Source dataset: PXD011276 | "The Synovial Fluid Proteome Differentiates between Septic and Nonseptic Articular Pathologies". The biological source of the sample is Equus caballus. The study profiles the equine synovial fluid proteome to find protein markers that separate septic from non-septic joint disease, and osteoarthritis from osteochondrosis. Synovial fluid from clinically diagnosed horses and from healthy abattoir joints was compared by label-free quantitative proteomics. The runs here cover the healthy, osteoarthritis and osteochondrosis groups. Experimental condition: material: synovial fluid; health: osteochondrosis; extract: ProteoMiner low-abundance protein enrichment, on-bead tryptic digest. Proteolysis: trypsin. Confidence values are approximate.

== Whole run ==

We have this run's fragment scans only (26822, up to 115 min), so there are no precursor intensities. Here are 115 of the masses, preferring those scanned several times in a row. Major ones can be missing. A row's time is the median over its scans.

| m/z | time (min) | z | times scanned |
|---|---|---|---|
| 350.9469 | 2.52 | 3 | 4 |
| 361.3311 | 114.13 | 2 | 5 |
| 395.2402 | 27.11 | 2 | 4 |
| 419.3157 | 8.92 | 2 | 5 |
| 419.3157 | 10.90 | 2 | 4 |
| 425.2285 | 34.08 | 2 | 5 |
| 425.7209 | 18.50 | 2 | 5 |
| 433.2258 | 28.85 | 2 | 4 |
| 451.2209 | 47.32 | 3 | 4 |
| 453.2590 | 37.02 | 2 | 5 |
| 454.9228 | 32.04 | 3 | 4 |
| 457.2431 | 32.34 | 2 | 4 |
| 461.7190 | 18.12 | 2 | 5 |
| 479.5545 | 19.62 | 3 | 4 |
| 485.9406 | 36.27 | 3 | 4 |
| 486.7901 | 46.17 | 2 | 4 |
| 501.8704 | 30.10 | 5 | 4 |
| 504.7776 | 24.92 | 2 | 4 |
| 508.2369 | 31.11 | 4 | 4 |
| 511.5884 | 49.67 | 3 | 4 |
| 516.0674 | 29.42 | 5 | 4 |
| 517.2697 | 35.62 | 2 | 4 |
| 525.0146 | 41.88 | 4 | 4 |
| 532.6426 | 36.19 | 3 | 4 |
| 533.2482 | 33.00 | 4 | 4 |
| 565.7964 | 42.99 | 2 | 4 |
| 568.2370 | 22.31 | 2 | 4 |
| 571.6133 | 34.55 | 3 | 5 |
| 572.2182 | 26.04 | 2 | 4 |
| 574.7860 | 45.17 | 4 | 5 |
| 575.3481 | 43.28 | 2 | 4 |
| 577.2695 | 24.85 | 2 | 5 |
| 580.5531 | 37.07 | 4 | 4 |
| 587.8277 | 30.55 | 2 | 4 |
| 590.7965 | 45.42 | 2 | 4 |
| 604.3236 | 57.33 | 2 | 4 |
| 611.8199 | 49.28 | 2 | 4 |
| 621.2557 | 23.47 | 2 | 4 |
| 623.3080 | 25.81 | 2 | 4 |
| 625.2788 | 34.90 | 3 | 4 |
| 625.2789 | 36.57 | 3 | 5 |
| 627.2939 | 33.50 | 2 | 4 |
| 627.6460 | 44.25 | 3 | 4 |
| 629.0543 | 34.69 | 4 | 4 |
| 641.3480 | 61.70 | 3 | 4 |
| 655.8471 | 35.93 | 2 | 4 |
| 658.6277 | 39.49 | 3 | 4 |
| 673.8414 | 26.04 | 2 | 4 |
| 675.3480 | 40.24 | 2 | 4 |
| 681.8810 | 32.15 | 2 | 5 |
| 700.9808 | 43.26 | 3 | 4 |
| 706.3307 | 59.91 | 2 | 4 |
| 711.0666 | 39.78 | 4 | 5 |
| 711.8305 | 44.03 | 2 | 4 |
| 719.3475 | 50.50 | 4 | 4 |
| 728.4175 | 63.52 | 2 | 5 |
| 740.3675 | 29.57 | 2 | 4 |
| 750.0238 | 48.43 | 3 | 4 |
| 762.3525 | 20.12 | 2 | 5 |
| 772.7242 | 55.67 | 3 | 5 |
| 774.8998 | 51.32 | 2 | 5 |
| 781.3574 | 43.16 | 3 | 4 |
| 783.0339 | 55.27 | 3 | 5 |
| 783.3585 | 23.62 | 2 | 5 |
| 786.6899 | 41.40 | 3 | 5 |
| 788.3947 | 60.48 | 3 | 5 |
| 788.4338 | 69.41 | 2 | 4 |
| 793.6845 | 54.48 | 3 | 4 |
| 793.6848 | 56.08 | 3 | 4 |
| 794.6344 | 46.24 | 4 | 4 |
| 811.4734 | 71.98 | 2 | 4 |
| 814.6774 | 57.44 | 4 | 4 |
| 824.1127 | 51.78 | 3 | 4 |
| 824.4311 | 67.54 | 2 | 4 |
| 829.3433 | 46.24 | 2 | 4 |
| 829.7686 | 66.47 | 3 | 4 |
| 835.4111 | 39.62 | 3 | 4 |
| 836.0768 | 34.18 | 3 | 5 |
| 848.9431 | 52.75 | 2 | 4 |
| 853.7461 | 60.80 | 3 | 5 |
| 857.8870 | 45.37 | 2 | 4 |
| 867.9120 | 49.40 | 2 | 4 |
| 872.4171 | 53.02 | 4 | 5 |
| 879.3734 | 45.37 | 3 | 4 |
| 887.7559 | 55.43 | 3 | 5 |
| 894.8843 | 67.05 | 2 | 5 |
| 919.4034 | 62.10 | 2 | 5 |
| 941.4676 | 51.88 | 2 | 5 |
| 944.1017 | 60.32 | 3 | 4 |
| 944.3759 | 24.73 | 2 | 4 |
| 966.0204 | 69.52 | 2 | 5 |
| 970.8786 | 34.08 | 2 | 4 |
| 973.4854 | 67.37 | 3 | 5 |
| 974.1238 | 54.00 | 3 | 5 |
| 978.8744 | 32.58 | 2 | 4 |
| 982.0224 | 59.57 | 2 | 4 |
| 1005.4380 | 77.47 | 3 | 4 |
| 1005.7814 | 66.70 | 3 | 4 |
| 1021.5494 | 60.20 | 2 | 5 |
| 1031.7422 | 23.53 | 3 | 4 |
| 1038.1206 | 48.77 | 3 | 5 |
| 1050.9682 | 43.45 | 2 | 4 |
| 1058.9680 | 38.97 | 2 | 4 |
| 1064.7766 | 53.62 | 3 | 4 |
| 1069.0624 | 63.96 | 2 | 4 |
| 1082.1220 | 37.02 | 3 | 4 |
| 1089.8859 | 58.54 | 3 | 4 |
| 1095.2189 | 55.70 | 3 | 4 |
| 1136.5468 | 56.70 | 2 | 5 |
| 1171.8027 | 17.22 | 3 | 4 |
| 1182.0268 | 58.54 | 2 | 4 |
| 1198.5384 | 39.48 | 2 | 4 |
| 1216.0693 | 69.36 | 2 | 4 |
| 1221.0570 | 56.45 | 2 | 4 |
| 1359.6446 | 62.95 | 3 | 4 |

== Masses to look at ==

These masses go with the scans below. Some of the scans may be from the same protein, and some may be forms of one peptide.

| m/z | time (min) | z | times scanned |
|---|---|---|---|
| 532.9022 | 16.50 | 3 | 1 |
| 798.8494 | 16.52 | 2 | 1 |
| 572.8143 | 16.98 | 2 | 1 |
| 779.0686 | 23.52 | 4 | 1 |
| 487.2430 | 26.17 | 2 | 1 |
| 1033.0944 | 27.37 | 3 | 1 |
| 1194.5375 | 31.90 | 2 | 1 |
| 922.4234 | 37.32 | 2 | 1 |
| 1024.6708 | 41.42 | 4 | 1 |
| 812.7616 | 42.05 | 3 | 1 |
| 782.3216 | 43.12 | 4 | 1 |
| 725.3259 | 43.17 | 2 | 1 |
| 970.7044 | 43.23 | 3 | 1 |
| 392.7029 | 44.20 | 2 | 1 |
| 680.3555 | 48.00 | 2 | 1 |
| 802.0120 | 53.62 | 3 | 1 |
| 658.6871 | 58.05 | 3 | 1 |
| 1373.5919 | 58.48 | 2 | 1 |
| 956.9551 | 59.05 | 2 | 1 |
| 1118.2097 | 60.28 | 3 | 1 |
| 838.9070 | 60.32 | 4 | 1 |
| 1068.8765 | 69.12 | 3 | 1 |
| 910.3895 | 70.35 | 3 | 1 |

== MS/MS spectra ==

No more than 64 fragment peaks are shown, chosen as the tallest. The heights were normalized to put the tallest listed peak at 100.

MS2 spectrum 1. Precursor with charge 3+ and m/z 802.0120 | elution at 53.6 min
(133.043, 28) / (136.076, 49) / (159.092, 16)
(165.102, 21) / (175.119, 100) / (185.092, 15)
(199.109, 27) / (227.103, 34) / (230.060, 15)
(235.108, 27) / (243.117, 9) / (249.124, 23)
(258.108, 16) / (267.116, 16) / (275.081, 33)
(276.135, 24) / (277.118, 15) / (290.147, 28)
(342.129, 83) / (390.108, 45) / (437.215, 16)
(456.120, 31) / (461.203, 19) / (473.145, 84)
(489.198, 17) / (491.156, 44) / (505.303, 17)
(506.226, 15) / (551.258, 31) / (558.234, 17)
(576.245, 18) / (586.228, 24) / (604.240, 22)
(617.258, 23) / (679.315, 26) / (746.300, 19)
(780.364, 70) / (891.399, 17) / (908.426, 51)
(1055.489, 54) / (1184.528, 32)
Interpretation: C(cam)NDTIPEDFQEFQTQNFDR, probability 0.99
Protein: Thrombospondin-4 (THBS4, F7E0P3)
What each peak is: {"a1": 133.043, "y1": 175.119, "PE-CO internal": 199.109, "PE internal": 227.103, "EF-CO internal": 249.124, "QE internal": 258.108, "b2": 275.081, "y4^2+": 276.135, "EF internal": 277.118, "y2": 290.147, "PED internal": 342.129, "b3": 390.108, "y3": 437.215, "b4-H2O": 473.145, "PEDF internal": 489.198, "b4": 491.156, "EFQT internal": 506.226, "y4": 551.258, "a5": 576.245, "b5-H2O": 586.228, "b5": 604.240, "PEDFQ internal": 617.258, "y5": 679.315, "PEDFQE internal": 746.300, "y6": 780.364, "y7-NH3": 891.399, "y7": 908.426, "y8": 1055.489, "y9": 1184.528}

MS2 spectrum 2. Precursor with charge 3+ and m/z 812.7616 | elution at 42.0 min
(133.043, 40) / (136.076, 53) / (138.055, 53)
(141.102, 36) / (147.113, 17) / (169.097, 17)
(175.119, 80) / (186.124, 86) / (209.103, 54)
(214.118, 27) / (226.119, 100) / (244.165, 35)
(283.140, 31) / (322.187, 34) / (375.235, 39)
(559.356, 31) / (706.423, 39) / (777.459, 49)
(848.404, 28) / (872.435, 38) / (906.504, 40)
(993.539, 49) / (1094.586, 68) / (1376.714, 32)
Interpretation: AHLQGPAGASVAGPQTSEAFAITVR, probability 0.90
Protein: Chondroitin sulfate proteoglycan 4 (CSPG4, F6T201)
What each peak is: {"PA-CO internal": 141.102, "PA internal": 169.097, "y1": 175.119, "b2": 209.103, "PQ internal": 226.119, "QGP internal": 283.140, "b3": 322.187, "y3": 375.235, "y5": 559.356, "y6": 706.423, "y7": 777.459, "b10-H2O": 872.435, "y8": 906.504, "y9": 993.539, "y10": 1094.586, "y13": 1376.714}

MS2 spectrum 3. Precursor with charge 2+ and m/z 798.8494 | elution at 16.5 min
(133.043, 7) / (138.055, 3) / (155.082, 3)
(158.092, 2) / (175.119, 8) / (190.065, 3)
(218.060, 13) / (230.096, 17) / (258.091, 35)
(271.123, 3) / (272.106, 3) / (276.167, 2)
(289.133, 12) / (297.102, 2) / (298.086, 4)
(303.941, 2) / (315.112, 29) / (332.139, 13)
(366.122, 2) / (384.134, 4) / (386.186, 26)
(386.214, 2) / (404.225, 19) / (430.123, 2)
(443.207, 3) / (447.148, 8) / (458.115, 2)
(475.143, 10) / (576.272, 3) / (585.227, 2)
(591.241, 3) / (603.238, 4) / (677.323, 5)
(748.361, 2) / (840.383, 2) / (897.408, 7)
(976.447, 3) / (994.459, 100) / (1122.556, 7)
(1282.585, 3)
Interpretation: C(cam)GPC(cam)KPGYTGDQTR, probability 0.99
Protein: Thrombospondin-4 (THBS4, F7E0P3)
What each peak is: {"a1": 133.043, "GP internal": 155.082, "y1-NH3": 158.092, "y1": 175.119, "a2": 190.065, "b2": 218.060, "PC(cam)-CO internal": 230.096, "PC(cam) internal": 258.091, "y2": 276.167, "C(cam)K internal": 289.133, "b3-H2O": 297.102, "b3": 315.112, "PC(cam)K internal": 386.186, "y3-H2O": 386.214, "y3": 404.225, "GPC(cam)K internal": 443.207, "a4": 447.148, "b4": 475.143, "y5": 576.272, "b5-H2O": 585.227, "PGYTGD internal": 591.241, "b5": 603.238, "y6": 677.323, "y7": 840.383, "y8": 897.408, "y9-H2O": 976.447, "y9": 994.459, "y10": 1122.556, "y11": 1282.585}

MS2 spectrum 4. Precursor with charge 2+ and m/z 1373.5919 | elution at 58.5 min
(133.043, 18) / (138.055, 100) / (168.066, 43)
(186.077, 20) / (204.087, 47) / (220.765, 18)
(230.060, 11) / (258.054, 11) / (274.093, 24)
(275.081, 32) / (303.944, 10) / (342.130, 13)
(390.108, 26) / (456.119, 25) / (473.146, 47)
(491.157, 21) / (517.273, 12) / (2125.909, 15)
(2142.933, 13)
Against scan 1, this peptide measures about 342.16 Da heavier. Shared peaks include that scan's b2, b3 and b4. Shifted by that mass: scan 1's y1 to 517.273 (y4 here).
Interpretation: C(cam)NDTIPEDFQEFQTQNFDRLDN, probability 0.60
Protein: Thrombospondin-4 (THBS4, F7E0P3), if the peptide is right
What each peak is: {"a1": 133.043, "b2-NH3": 258.054, "b2": 275.081, "PED internal": 342.130, "b3": 390.108, "b4-H2O": 473.146, "b4": 491.157, "y4": 517.273, "y17-NH3": 2125.909, "y17": 2142.933}

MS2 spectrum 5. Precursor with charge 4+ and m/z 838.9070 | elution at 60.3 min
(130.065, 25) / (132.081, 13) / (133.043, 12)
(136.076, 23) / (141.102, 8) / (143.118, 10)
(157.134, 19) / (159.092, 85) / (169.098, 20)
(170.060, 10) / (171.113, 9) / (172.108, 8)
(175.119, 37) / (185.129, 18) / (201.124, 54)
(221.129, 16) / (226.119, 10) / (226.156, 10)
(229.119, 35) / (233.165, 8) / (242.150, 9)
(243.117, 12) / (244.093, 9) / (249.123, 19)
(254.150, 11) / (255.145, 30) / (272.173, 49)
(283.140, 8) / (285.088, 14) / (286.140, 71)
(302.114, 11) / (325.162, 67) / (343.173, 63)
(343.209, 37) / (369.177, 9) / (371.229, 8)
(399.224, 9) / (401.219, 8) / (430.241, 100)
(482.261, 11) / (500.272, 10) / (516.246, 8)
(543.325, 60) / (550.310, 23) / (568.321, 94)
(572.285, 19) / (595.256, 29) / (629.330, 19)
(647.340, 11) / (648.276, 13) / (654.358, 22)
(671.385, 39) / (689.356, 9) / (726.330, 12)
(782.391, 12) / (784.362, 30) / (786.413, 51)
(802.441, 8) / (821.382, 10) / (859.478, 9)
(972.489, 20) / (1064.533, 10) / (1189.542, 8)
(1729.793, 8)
Interpretation: DLGLTFLQGPQTQSHPGLGSEGC(cam)WDQLSAPR, probability 0.99
Protein: Peptidoglycan recognition protein 2 (A0A3Q2HAH3)
What each peak is: {"immonium C(cam)": 133.043, "AP-CO internal": 141.102, "LG-CO internal": 143.118, "immonium W": 159.092, "AP internal": 169.098, "LG internal": 171.113, "y3^2+": 172.108, "y1": 175.119, "a2": 201.124, "TF-CO internal": 221.129, "PQ internal": 226.119, "b2": 229.119, "LQ internal": 242.150, "DQ internal": 244.093, "TF internal": 249.123, "y2-NH3": 255.145, "y2": 272.173, "QGP internal": 283.140, "b3": 286.140, "WD internal": 302.114, "y3": 343.209, "a4": 371.229, "b4": 399.224, "y4": 430.241, "b5-H2O": 482.261, "b5": 500.272, "y5": 543.325, "b6-H2O": 629.330, "b6": 647.340, "y6-NH3": 654.358, "y6": 671.385, "y7": 786.413, "y8": 972.489, "y10": 1189.542, "y16": 1729.793}

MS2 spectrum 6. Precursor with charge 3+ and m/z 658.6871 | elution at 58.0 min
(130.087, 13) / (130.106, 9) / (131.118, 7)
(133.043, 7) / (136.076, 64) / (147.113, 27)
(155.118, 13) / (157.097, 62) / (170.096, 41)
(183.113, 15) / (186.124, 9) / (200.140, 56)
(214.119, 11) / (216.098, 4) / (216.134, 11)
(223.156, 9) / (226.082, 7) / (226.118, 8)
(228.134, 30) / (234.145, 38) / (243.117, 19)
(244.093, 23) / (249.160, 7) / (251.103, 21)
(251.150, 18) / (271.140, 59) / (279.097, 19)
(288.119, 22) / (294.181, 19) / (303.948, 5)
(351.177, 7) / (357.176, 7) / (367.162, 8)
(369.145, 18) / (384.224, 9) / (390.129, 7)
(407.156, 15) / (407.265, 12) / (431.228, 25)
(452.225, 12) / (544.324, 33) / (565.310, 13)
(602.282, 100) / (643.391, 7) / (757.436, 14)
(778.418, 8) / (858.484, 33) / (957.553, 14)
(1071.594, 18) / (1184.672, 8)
Interpretation: GVNLQDYLNVTNVHLFK, probability 0.99
Protein: Coagulation factor XIII A chain (F13A1, F6UZI2)
What each peak is: {"y1-NH3": 130.087, "immonium Y": 136.076, "y1": 147.113, "b2": 157.097, "b3": 271.140, "y2": 294.181, "NVH internal": 351.177, "LQD internal": 357.176, "b4": 384.224, "QDY internal": 407.156, "y3": 407.265, "TNVH internal": 452.225, "y4": 544.324, "y5": 643.391, "y6": 757.436, "y7": 858.484, "y8": 957.553, "y9": 1071.594, "y10": 1184.672}

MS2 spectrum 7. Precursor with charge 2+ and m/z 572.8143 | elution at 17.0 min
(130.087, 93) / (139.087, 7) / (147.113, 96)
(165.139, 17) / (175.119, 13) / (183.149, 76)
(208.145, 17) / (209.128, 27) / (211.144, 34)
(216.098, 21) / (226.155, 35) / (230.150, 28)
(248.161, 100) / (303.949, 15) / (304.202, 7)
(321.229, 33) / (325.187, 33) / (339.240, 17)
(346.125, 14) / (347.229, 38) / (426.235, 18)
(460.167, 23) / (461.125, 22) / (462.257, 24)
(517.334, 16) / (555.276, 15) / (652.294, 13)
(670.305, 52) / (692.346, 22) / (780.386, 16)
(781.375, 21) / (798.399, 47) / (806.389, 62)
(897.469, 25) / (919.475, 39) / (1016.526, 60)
Interpretation: KPLNTEDVTK, probability 0.99
Protein: Coagulation factor XIII A chain (F13A1, F6UZI2)
What each peak is: {"y1-NH3": 130.087, "y1": 147.113, "PL-CO internal": 183.149, "b2-H2O": 208.145, "b2-NH3": 209.128, "PL internal": 211.144, "NT internal": 216.098, "b2": 226.155, "y2-H2O": 230.150, "y2": 248.161, "b3-H2O": 321.229, "PLN internal": 325.187, "b3": 339.240, "TED internal": 346.125, "y3": 347.229, "PLNT internal": 426.235, "NTED internal": 460.167, "y4": 462.257, "PLNTE internal": 555.276, "PLNTED internal": 670.305, "y6": 692.346, "b7-H2O": 780.386, "b7-NH3": 781.375, "b7": 798.399, "y7": 806.389, "b8": 897.469, "y8": 919.475, "y9": 1016.526}

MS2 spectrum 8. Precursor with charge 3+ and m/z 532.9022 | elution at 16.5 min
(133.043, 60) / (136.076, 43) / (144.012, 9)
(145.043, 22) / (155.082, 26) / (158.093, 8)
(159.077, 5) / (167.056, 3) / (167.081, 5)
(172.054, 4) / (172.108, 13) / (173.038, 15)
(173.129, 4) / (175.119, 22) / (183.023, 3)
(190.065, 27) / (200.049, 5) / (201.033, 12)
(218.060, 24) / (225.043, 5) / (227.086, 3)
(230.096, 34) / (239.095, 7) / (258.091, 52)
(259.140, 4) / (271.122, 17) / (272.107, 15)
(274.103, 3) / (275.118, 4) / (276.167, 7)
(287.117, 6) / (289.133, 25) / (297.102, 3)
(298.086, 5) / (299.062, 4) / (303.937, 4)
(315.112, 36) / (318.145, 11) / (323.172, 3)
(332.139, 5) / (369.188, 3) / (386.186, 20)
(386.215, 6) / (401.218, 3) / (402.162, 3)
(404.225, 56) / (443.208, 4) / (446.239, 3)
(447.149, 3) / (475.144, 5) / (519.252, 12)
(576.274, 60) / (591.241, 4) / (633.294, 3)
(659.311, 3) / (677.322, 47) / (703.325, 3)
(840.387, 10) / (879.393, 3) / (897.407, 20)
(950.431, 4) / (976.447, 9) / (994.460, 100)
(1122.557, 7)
The same neutral mass as scan 3, in a different charge state and at about the same time. The peaks in common include that scan's y2, y3, y5, y6, y7, y8, y9 and y10.
Interpretation: C(cam)GPC(cam)KPGYTGDQTR, probability 0.99
Protein: Thrombospondin-4 (THBS4, F7E0P3)
What each peak is: {"a1": 133.043, "immonium Y": 136.076, "GP internal": 155.082, "y1-NH3": 158.093, "TG internal": 159.077, "y1": 175.119, "a2": 190.065, "b2-H2O": 200.049, "b2": 218.060, "PC(cam)-CO internal": 230.096, "PC(cam) internal": 258.091, "y2-NH3": 259.140, "TGD internal": 274.103, "y2": 276.167, "a3": 287.117, "C(cam)K internal": 289.133, "b3-H2O": 297.102, "b3": 315.112, "PGY internal": 318.145, "PC(cam)K internal": 386.186, "y3-H2O": 386.215, "TGDQ internal": 402.162, "y3": 404.225, "GPC(cam)K internal": 443.208, "KPGY internal": 446.239, "a4": 447.149, "b4": 475.144, "y4": 519.252, "y5": 576.274, "PGYTGD internal": 591.241, "y6-H2O": 659.311, "y6": 677.322, "PC(cam)KPGY internal": 703.325, "y7": 840.387, "y8-H2O": 879.393, "y8": 897.407, "y9-H2O": 976.447, "y9": 994.460, "y10": 1122.557}

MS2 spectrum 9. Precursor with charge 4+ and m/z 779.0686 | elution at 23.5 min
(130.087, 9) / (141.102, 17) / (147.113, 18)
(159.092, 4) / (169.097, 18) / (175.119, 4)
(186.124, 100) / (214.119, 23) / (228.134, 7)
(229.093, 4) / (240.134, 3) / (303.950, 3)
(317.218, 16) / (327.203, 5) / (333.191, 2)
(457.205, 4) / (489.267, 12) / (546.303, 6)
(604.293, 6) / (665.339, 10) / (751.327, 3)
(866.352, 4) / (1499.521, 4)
Interpretation: NVLNNDQKDTDGDGKGDAC(cam)DDDM(ox)DGDGIK, probability 0.90
Protein: Thrombospondin-4 (THBS4, F7E0P3)
What each peak is: {"y1-NH3": 130.087, "y1": 147.113, "a2": 186.124, "b2": 214.119, "LN internal": 228.134, "NN internal": 229.093, "y3": 317.218, "b3": 327.203, "LNND internal": 457.205, "y5": 489.267, "y6": 604.293, "y7": 751.327, "y8": 866.352, "y14": 1499.521}

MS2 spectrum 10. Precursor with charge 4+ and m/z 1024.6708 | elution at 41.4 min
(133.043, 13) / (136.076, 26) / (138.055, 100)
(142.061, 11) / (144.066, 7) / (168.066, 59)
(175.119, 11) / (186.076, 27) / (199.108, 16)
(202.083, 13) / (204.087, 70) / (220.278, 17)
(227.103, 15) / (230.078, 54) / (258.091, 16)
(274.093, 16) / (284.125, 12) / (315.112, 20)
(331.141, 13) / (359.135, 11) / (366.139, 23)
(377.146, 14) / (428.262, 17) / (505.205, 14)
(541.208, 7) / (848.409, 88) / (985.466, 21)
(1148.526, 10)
Interpretation: (cam)-DGFQC(cam)GPC(cam)PEGYTGNGVTC(cam)SDVDEC(cam)KYHPC(cam)YPGVR, probability 0.40
Protein: Thrombospondin-4 (THBS4, F7E0P3), if the peptide is right
What each peak is: {"immonium C(cam)": 133.043, "immonium Y": 136.076, "y1": 175.119, "a2": 202.083, "b2": 230.078, "PEG internal": 284.125, "C(cam)GP internal": 315.112, "b3-H2O": 359.135, "b3": 377.146, "y4": 428.262, "b4": 505.205, "PC(cam)PEG internal": 541.208, "y7": 848.409, "y8": 985.466, "y9": 1148.526}

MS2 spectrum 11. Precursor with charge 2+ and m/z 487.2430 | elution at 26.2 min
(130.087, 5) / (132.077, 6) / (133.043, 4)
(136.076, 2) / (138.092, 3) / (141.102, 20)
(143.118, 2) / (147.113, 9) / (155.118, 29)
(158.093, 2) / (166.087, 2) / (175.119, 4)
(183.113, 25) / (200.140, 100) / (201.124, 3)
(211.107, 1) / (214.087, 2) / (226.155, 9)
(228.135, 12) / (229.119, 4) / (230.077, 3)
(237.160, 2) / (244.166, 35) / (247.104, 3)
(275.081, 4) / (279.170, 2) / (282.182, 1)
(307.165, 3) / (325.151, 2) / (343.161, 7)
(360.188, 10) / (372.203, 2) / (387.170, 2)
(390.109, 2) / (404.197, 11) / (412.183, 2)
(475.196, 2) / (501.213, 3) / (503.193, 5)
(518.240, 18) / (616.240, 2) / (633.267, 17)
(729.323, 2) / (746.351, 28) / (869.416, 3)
Interpretation: NILDNC(cam)PK, probability 0.99
Protein: Thrombospondin-4 (THBS4, F7E0P3)
What each peak is: {"y1-NH3": 130.087, "immonium C(cam)": 133.043, "y1": 147.113, "a2": 200.140, "LD-CO internal": 201.124, "b2-NH3": 211.107, "y2-H2O": 226.155, "b2": 228.135, "LD internal": 229.119, "DN internal": 230.077, "y2": 244.166, "NC(cam) internal": 275.081, "LDN internal": 343.161, "y3-NH3": 387.170, "DNC(cam) internal": 390.109, "y3": 404.197, "y4-NH3": 501.213, "LDNC(cam) internal": 503.193, "y4": 518.240, "y5-NH3": 616.240, "y5": 633.267, "y6-NH3": 729.323, "y6": 746.351}

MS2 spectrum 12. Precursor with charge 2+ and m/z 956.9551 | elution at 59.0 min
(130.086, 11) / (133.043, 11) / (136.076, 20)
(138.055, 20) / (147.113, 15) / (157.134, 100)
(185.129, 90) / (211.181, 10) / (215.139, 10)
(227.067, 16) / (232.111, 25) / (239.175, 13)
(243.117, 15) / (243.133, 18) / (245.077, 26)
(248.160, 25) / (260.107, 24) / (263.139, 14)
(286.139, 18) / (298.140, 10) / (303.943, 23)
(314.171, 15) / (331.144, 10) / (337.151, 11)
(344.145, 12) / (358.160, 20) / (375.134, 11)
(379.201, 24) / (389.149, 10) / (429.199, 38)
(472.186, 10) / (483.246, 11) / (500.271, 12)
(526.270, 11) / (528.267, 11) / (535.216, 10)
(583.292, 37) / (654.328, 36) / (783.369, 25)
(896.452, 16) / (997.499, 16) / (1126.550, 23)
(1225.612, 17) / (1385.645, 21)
Interpretation: ALEDVC(cam)VETIEAGFMTK, probability 0.99
Protein: isocitrate dehydrogenase (NADP(+)) (IDH1, A0A9L0TM63)
What each peak is: {"y1-NH3": 130.086, "immonium C(cam)": 133.043, "y1": 147.113, "a2": 157.134, "b2": 185.129, "TI internal": 215.139, "ED-H2O internal": 227.067, "VC(cam)-CO internal": 232.111, "LE internal": 243.133, "ED internal": 245.077, "y2": 248.160, "VC(cam) internal": 260.107, "b3": 314.171, "EDV internal": 344.145, "LED internal": 358.160, "DVC(cam) internal": 375.134, "y3": 379.201, "C(cam)VE internal": 389.149, "b4": 429.199, "a5": 500.271, "y4": 526.270, "b5": 528.267, "y5": 583.292, "y6": 654.328, "y7": 783.369, "y8": 896.452, "y9": 997.499, "y10": 1126.550, "y11": 1225.612, "y12": 1385.645}

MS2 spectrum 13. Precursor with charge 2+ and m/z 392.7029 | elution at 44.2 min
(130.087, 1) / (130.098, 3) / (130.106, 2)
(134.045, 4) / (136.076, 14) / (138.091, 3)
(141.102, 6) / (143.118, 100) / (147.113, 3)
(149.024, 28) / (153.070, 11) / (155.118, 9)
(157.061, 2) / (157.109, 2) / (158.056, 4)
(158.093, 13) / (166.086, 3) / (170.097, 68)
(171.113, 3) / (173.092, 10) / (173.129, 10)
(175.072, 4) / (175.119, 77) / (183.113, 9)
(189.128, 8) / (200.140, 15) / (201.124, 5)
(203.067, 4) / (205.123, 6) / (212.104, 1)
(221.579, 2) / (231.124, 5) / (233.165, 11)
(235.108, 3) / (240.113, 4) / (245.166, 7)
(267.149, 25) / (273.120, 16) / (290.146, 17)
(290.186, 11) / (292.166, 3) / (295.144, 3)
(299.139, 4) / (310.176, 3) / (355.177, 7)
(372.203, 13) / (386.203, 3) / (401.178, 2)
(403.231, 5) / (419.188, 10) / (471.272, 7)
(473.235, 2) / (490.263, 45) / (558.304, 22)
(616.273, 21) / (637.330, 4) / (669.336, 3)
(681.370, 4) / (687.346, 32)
Interpretation: unidentified

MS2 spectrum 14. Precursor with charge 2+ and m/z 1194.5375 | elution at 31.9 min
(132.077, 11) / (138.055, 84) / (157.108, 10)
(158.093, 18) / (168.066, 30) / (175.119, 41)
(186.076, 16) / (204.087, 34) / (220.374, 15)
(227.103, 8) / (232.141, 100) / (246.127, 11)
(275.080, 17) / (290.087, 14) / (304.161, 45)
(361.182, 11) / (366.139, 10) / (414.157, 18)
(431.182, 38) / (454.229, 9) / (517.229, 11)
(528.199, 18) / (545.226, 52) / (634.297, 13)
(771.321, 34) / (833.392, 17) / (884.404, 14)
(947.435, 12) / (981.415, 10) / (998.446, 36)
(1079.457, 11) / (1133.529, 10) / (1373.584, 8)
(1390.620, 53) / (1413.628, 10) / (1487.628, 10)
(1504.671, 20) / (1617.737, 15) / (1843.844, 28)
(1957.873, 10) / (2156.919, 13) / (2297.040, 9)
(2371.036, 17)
Interpretation: NC(cam)RNPELNPC(cam)SVNAQC(cam)IEGR, probability 0.99
Protein: Thrombospondin-4 (THBS4, F7E0P3)
What each peak is: {"y1-H2O": 157.108, "y1-NH3": 158.093, "y1": 175.119, "PE internal": 227.103, "y2": 232.141, "b2": 275.080, "y3": 361.182, "b3-NH3": 414.157, "b3": 431.182, "NPEL internal": 454.229, "a4": 517.229, "b4-NH3": 528.199, "b4": 545.226, "y5": 634.297, "b6": 771.321, "y7": 833.392, "b7": 884.404, "y8": 947.435, "b8-NH3": 981.415, "b8": 998.446, "y10": 1133.529, "y12-NH3": 1373.584, "y12": 1390.620, "y13-NH3": 1487.628, "y13": 1504.671, "y14": 1617.737, "y16": 1843.844, "y17": 1957.873, "b18": 2156.919}

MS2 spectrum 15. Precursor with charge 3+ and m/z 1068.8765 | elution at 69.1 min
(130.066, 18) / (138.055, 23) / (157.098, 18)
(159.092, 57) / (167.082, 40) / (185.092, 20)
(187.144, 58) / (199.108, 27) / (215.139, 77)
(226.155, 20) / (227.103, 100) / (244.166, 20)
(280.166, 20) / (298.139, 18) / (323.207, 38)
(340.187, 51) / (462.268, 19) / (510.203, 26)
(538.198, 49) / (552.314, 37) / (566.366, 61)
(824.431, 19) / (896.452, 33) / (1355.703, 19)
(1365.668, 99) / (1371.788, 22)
Interpretation: TLVPEFHPISSFWPSLPSGIDAAYEVTSR picked at isotope +1, probability 0.60
Protein: Stromelysin-1 (MMP3, Q28397), if the peptide is right
What each peak is: {"immonium W": 159.092, "a2": 187.144, "b2": 215.139, "y4": 462.268, "b7": 824.431, "y8": 896.452, "b12": 1355.703, "y13": 1365.668}

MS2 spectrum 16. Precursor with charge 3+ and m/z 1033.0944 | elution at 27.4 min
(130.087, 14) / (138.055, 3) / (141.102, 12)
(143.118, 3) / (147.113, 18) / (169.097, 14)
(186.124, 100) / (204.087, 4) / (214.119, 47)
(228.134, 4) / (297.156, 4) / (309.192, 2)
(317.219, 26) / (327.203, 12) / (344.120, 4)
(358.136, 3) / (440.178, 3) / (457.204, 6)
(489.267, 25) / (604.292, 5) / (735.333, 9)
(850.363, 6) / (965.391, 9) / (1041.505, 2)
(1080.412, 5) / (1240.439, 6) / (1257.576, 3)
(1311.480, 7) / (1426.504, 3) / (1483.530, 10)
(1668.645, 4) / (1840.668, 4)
Relative to scan 9, the neutral mass is about 15.98 Da lighter. Shared peaks include that scan's b2, b3, y1, y3, y5 and y6. Moved by the same mass: that scan's y7 to 735.333, y8 to 850.363, y14 to 1483.530.
Interpretation: NVLNNDQKDTDGDGKGDAC(cam)DDDMDGDGIK, probability 0.99
Protein: Thrombospondin-4 (THBS4, F7E0P3)
What each peak is: {"y1-NH3": 130.087, "y1": 147.113, "a2": 186.124, "b2": 214.119, "LN internal": 228.134, "b3-H2O": 309.192, "y3": 317.219, "b3": 327.203, "NND internal": 344.120, "NDQ internal": 358.136, "LNND internal": 457.204, "y5": 489.267, "y6": 604.292, "y7": 735.333, "y8": 850.363, "y9": 965.391, "b9": 1041.505, "y10": 1080.412, "y11": 1240.439, "b11": 1257.576, "y12": 1311.480, "y13": 1426.504, "y14": 1483.530, "y16": 1668.645}

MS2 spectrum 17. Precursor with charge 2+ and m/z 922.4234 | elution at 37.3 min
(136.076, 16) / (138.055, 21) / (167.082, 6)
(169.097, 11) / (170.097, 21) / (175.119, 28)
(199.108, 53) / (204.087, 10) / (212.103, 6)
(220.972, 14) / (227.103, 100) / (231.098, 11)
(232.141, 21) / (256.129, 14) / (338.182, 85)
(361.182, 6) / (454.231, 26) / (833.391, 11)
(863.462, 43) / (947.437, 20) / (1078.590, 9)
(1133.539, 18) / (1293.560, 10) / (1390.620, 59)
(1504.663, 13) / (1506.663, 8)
Against scan 14, the neutral mass is about 544.23 Da lighter. Recurring here: that scan's y1, y2, y3, y7, y8, y10, y12 and y13.
Interpretation: PELNPC(cam)SVNAQC(cam)IEGR, probability 0.99
Protein: Thrombospondin-4 (THBS4, F7E0P3)
What each peak is: {"y1": 175.119, "a2": 199.108, "NP internal": 212.103, "b2": 227.103, "y2": 232.141, "y3": 361.182, "b4": 454.231, "y7": 833.391, "y8": 947.437, "y10": 1133.539, "y11": 1293.560, "y12": 1390.620, "y13": 1504.663}

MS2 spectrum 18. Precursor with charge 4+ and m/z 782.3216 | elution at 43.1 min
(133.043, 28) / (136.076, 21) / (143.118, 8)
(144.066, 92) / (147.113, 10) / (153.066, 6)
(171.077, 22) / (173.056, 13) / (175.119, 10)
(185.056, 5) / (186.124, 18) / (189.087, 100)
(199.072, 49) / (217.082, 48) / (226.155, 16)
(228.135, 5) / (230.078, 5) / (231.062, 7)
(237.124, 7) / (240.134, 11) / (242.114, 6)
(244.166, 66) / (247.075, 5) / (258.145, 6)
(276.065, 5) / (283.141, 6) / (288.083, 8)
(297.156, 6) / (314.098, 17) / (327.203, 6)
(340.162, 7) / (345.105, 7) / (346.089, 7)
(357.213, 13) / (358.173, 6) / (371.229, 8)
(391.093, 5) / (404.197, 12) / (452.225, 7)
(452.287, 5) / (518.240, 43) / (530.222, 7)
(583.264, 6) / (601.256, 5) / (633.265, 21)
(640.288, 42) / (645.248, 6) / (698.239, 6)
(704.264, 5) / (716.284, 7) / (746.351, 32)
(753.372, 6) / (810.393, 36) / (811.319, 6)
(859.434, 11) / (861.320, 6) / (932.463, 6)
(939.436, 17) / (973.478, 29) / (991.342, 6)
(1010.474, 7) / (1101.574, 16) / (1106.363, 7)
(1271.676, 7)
Against scan 11, the neutral mass is about 2152.79 Da heavier. Recurring here: that scan's y1, y2, y3, y4, y5 and y6.
Interpretation: DTDGDGKGDAC(cam)DDDMDGDGIKNILDNC(cam)PK, probability 0.90
Protein: Thrombospondin-4 (THBS4, F7E0P3)
What each peak is: {"immonium C(cam)": 133.043, "y1": 147.113, "DG internal": 173.056, "GK internal": 186.124, "a2": 189.087, "b2-H2O": 199.072, "b2": 217.082, "y2-H2O": 226.155, "NI internal": 228.135, "DN internal": 230.078, "DD internal": 231.062, "y2": 244.166, "DM internal": 247.075, "C(cam)D internal": 276.065, "DGD internal": 288.083, "b3-H2O": 314.098, "DGDG internal": 345.105, "DDD internal": 346.089, "GDGK internal": 358.173, "C(cam)DD internal": 391.093, "y3": 404.197, "y4": 518.240, "y5": 633.265, "y6": 746.351, "y7": 859.434, "b9": 861.320, "y8": 973.478, "y9": 1101.574, "y11": 1271.676}
Likely interfering peptide: EKLVEC(cam)LEGNC(cam)AEGLGMNYR, 3+, precursor 781.36. Ions: y1 175.119, b2 258.145, b3 371.229, y3 452.225, y4 583.264, y5 640.288, y6 753.372, y7 810.393, y8 939.436, y9 1010.474

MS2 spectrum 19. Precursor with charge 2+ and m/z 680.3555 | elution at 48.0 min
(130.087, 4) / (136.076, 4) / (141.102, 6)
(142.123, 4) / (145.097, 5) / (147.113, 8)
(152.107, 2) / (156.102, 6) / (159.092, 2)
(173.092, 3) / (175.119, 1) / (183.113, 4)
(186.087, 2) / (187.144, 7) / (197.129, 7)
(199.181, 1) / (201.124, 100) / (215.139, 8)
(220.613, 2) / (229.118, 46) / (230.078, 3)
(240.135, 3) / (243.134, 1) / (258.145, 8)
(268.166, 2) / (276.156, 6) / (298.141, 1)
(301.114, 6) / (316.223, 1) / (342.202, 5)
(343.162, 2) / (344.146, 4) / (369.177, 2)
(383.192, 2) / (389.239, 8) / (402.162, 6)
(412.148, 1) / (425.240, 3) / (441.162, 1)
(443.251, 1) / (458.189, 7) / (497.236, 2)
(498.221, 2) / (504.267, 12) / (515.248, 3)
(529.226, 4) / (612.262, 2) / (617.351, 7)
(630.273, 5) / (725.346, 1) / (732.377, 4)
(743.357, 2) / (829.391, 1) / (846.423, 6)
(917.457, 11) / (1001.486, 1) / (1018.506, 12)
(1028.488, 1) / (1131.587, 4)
Interpretation: DILTANDIDIEK, probability 0.99
Protein: Apolipoprotein D (APOD, A0A9L0SZP4)
What each peak is: {"y1-NH3": 130.087, "TA-CO internal": 145.097, "y1": 147.113, "TA internal": 173.092, "AN internal": 186.087, "LT-CO internal": 187.144, "LT-H2O internal": 197.129, "a2": 201.124, "LT internal": 215.139, "b2": 229.118, "ND internal": 230.078, "IE internal": 243.134, "y2-H2O": 258.145, "y2": 276.156, "AND internal": 301.114, "b3": 342.202, "NDI internal": 343.162, "DID internal": 344.146, "y3": 389.239, "TAND internal": 402.162, "b4-H2O": 425.240, "b4": 443.251, "NDID internal": 458.189, "y4": 504.267, "y5": 617.351, "b7-H2O": 725.346, "y6": 732.377, "b7": 743.357, "y7-NH3": 829.391, "y7": 846.423, "y8": 917.457, "y9-NH3": 1001.486, "y9": 1018.506, "y10": 1131.587}

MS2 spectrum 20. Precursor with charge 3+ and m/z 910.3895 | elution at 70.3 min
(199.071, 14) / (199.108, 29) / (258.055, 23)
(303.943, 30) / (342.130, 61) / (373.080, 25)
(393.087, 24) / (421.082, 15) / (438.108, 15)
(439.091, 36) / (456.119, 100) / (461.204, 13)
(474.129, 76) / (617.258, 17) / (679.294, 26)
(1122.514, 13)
Interpretation: C(cam)N(-nh3)DTIPEDFQEFQTQNFDRLDN, probability 0.40
Protein: Thrombospondin-4 (THBS4, F7E0P3), if the peptide is right
What each peak is: {"b2": 258.055, "PED internal": 342.130, "b3": 373.080, "b4-H2O": 456.119, "b4": 474.129, "PEDFQ internal": 617.258, "y9": 1122.514}

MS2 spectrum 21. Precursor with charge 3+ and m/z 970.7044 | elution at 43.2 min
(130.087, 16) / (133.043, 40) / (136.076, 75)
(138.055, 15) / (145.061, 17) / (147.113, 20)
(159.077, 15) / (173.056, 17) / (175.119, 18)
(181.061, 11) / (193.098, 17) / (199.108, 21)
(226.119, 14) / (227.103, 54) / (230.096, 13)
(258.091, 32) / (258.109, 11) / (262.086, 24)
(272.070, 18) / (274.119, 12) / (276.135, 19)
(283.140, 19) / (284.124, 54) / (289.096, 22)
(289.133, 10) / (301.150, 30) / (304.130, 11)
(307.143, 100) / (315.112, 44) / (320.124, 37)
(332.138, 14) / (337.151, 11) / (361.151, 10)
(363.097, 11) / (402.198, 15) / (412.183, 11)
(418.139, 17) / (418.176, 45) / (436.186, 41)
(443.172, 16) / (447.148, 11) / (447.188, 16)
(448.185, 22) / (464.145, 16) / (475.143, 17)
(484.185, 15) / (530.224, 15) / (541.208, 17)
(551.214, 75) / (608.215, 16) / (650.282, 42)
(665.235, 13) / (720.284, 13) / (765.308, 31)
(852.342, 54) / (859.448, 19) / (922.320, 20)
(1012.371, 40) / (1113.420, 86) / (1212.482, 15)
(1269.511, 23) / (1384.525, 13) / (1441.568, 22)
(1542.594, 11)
Interpretation: DGFQC(cam)GPC(cam)PEGYTGN(deam)GVTC(cam)SDVDEC(cam)K, probability 0.98
Protein: Thrombospondin-4 (THBS4, F7E0P3)
What each peak is: {"y1-NH3": 130.087, "immonium C(cam)": 133.043, "immonium Y": 136.076, "a2": 145.061, "y1": 147.113, "TG internal": 159.077, "b2": 173.056, "PE-CO internal": 199.108, "PE internal": 227.103, "PC(cam)-CO internal": 230.096, "PC(cam) internal": 258.091, "TC(cam) internal": 262.086, "FQ internal": 276.135, "PEG internal": 284.124, "QC(cam) internal": 289.096, "y2-H2O": 289.133, "y2": 307.143, "C(cam)GP internal": 315.112, "b3": 320.124, "VTC(cam) internal": 361.151, "C(cam)SD internal": 363.097, "y3-H2O": 418.176, "y3": 436.186, "QC(cam)GP internal": 443.172, "PEGY internal": 447.188, "b4": 448.185, "TC(cam)SD internal": 464.145, "C(cam)GPC(cam) internal": 475.143, "PC(cam)PE internal": 484.185, "PC(cam)PEG internal": 541.208, "y4": 551.214, "b5": 608.215, "y5": 650.282, "b6": 665.235, "y6": 765.308, "y7": 852.342, "b8": 922.320, "y8": 1012.371, "y9": 1113.420, "y10": 1212.482, "y11": 1269.511, "y12": 1384.525, "y13": 1441.568, "y14": 1542.594}

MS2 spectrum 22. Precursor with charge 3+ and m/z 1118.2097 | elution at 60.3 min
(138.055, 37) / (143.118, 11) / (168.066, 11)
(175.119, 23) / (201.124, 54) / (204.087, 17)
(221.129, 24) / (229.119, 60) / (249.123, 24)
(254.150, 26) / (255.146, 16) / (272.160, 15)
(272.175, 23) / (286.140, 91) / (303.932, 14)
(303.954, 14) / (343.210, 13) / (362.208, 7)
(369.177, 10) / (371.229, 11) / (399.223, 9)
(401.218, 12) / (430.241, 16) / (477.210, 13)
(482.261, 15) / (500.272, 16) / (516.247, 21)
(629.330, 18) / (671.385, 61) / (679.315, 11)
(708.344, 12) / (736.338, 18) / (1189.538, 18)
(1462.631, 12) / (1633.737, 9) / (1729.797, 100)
Same neutral mass as scan 5, in a different charge state and at about the same time. Shared peaks include scan 5's b5, y1, y2, y3, y4, y6, y10 and y16.
Interpretation: DLGLTFLQGPQTQSHPGLGSEGC(cam)WDQLSAPR, probability 0.90
Protein: Peptidoglycan recognition protein 2 (A0A3Q2HAH3)
What each peak is: {"y1": 175.119, "a2": 201.124, "TF-CO internal": 221.129, "b2": 229.119, "TF internal": 249.123, "GLT-H2O internal": 254.150, "y2-NH3": 255.146, "GLT internal": 272.160, "y2": 272.175, "b3": 286.140, "y3": 343.210, "LTF internal": 362.208, "a4": 371.229, "b4": 399.223, "y4": 430.241, "b5-H2O": 482.261, "b5": 500.272, "b6-H2O": 629.330, "y6": 671.385, "PQTQSH internal": 679.315, "y10": 1189.538, "y13": 1462.631, "y16": 1729.797}

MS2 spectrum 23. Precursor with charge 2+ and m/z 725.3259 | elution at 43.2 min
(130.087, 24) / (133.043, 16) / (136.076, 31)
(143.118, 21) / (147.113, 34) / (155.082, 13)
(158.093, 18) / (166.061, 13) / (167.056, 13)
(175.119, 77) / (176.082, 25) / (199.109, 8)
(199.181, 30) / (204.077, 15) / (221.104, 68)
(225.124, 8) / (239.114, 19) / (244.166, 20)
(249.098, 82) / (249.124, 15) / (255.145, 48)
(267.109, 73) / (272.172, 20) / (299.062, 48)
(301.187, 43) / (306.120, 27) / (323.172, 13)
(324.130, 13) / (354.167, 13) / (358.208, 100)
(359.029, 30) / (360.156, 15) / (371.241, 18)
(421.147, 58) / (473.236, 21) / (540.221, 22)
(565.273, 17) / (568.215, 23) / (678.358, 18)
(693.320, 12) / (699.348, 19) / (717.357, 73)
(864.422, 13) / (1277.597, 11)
Interpretation: EHGDFFPFDGPGK, probability 0.99
Protein: Stromelysin-1 (MMP3, Q28397)
What each peak is: {"y1-NH3": 130.087, "y1": 147.113, "GP internal": 155.082, "a2": 239.114, "b2-H2O": 249.098, "b2": 267.109, "y3": 301.187, "b3-H2O": 306.120, "b3": 324.130, "y4": 358.208, "PFD internal": 360.156, "b4-H2O": 421.147, "y5": 473.236, "b5-H2O": 568.215, "y7-H2O": 699.348, "y7": 717.357, "y8": 864.422}

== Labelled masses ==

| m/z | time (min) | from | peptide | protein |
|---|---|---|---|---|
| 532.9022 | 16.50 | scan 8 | C(cam)GPC(cam)KPGYTGDQTR | THBS4 |
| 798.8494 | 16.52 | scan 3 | C(cam)GPC(cam)KPGYTGDQTR | THBS4 |
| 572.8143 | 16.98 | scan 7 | KPLNTEDVTK | F13A1 |
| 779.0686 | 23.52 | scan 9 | NVLNNDQKDTDGDGKGDAC(cam)DDDM(ox)DGDGIK | THBS4 |
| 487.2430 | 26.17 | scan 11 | NILDNC(cam)PK | THBS4 |
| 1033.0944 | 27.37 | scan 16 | NVLNNDQKDTDGDGKGDAC(cam)DDDMDGDGIK | THBS4 |
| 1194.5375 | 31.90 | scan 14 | NC(cam)RNPELNPC(cam)SVNAQC(cam)IEGR | THBS4 |
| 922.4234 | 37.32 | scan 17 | PELNPC(cam)SVNAQC(cam)IEGR | THBS4 |
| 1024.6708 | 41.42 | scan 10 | (cam)-DGFQC(cam)GPC(cam)PEGYTGNGVTC(cam)SDVDEC(cam)KYHPC(cam)YPGVR (only a guess) | THBS4, if the peptide is right |
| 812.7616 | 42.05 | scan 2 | AHLQGPAGASVAGPQTSEAFAITVR | CSPG4 |
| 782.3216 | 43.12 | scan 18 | DTDGDGKGDAC(cam)DDDMDGDGIKNILDNC(cam)PK | THBS4 |
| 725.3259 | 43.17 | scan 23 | EHGDFFPFDGPGK | MMP3 |
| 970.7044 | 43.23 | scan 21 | DGFQC(cam)GPC(cam)PEGYTGN(deam)GVTC(cam)SDVDEC(cam)K | THBS4 |
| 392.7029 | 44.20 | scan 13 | unlabelled | - |
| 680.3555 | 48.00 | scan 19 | DILTANDIDIEK | APOD |
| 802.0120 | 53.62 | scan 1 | C(cam)NDTIPEDFQEFQTQNFDR | THBS4 |
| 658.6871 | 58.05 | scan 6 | GVNLQDYLNVTNVHLFK | F13A1 |
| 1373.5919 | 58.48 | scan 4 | C(cam)NDTIPEDFQEFQTQNFDRLDN (uncertain) | THBS4, if the peptide is right |
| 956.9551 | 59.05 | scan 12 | ALEDVC(cam)VETIEAGFMTK | IDH1 |
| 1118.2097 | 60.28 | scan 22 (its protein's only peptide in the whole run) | DLGLTFLQGPQTQSHPGLGSEGC(cam)WDQLSAPR | Peptidoglycan recognition protein 2 (A0A3Q2HAH3) (rests on one peptide) |
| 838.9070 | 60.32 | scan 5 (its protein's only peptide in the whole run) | DLGLTFLQGPQTQSHPGLGSEGC(cam)WDQLSAPR | Peptidoglycan recognition protein 2 (A0A3Q2HAH3) (rests on one peptide) |
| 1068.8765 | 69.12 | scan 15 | TLVPEFHPISSFWPSLPSGIDAAYEVTSR picked at isotope +1 (uncertain) | MMP3, if the peptide is right |
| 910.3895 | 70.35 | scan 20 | C(cam)N(-nh3)DTIPEDFQEFQTQNFDRLDN (only a guess) | THBS4, if the peptide is right |

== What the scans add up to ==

- Scans 1, 3, 8, 9, 11, 14, 16, 17, 18 and 21: 8 peptides of Thrombospondin-4 (THBS4, F7E0P3). These scans cover residues 306-331, 403-416, 423-442, 548-584 and 940-958 of its 961 residues. Scans 4, 10 and 20 may belong here too.
- Scans 6 and 7: 2 peptides of Coagulation factor XIII A chain (F13A1, F6UZI2). These scans cover residues 39-55 and 505-514 of its 732 residues.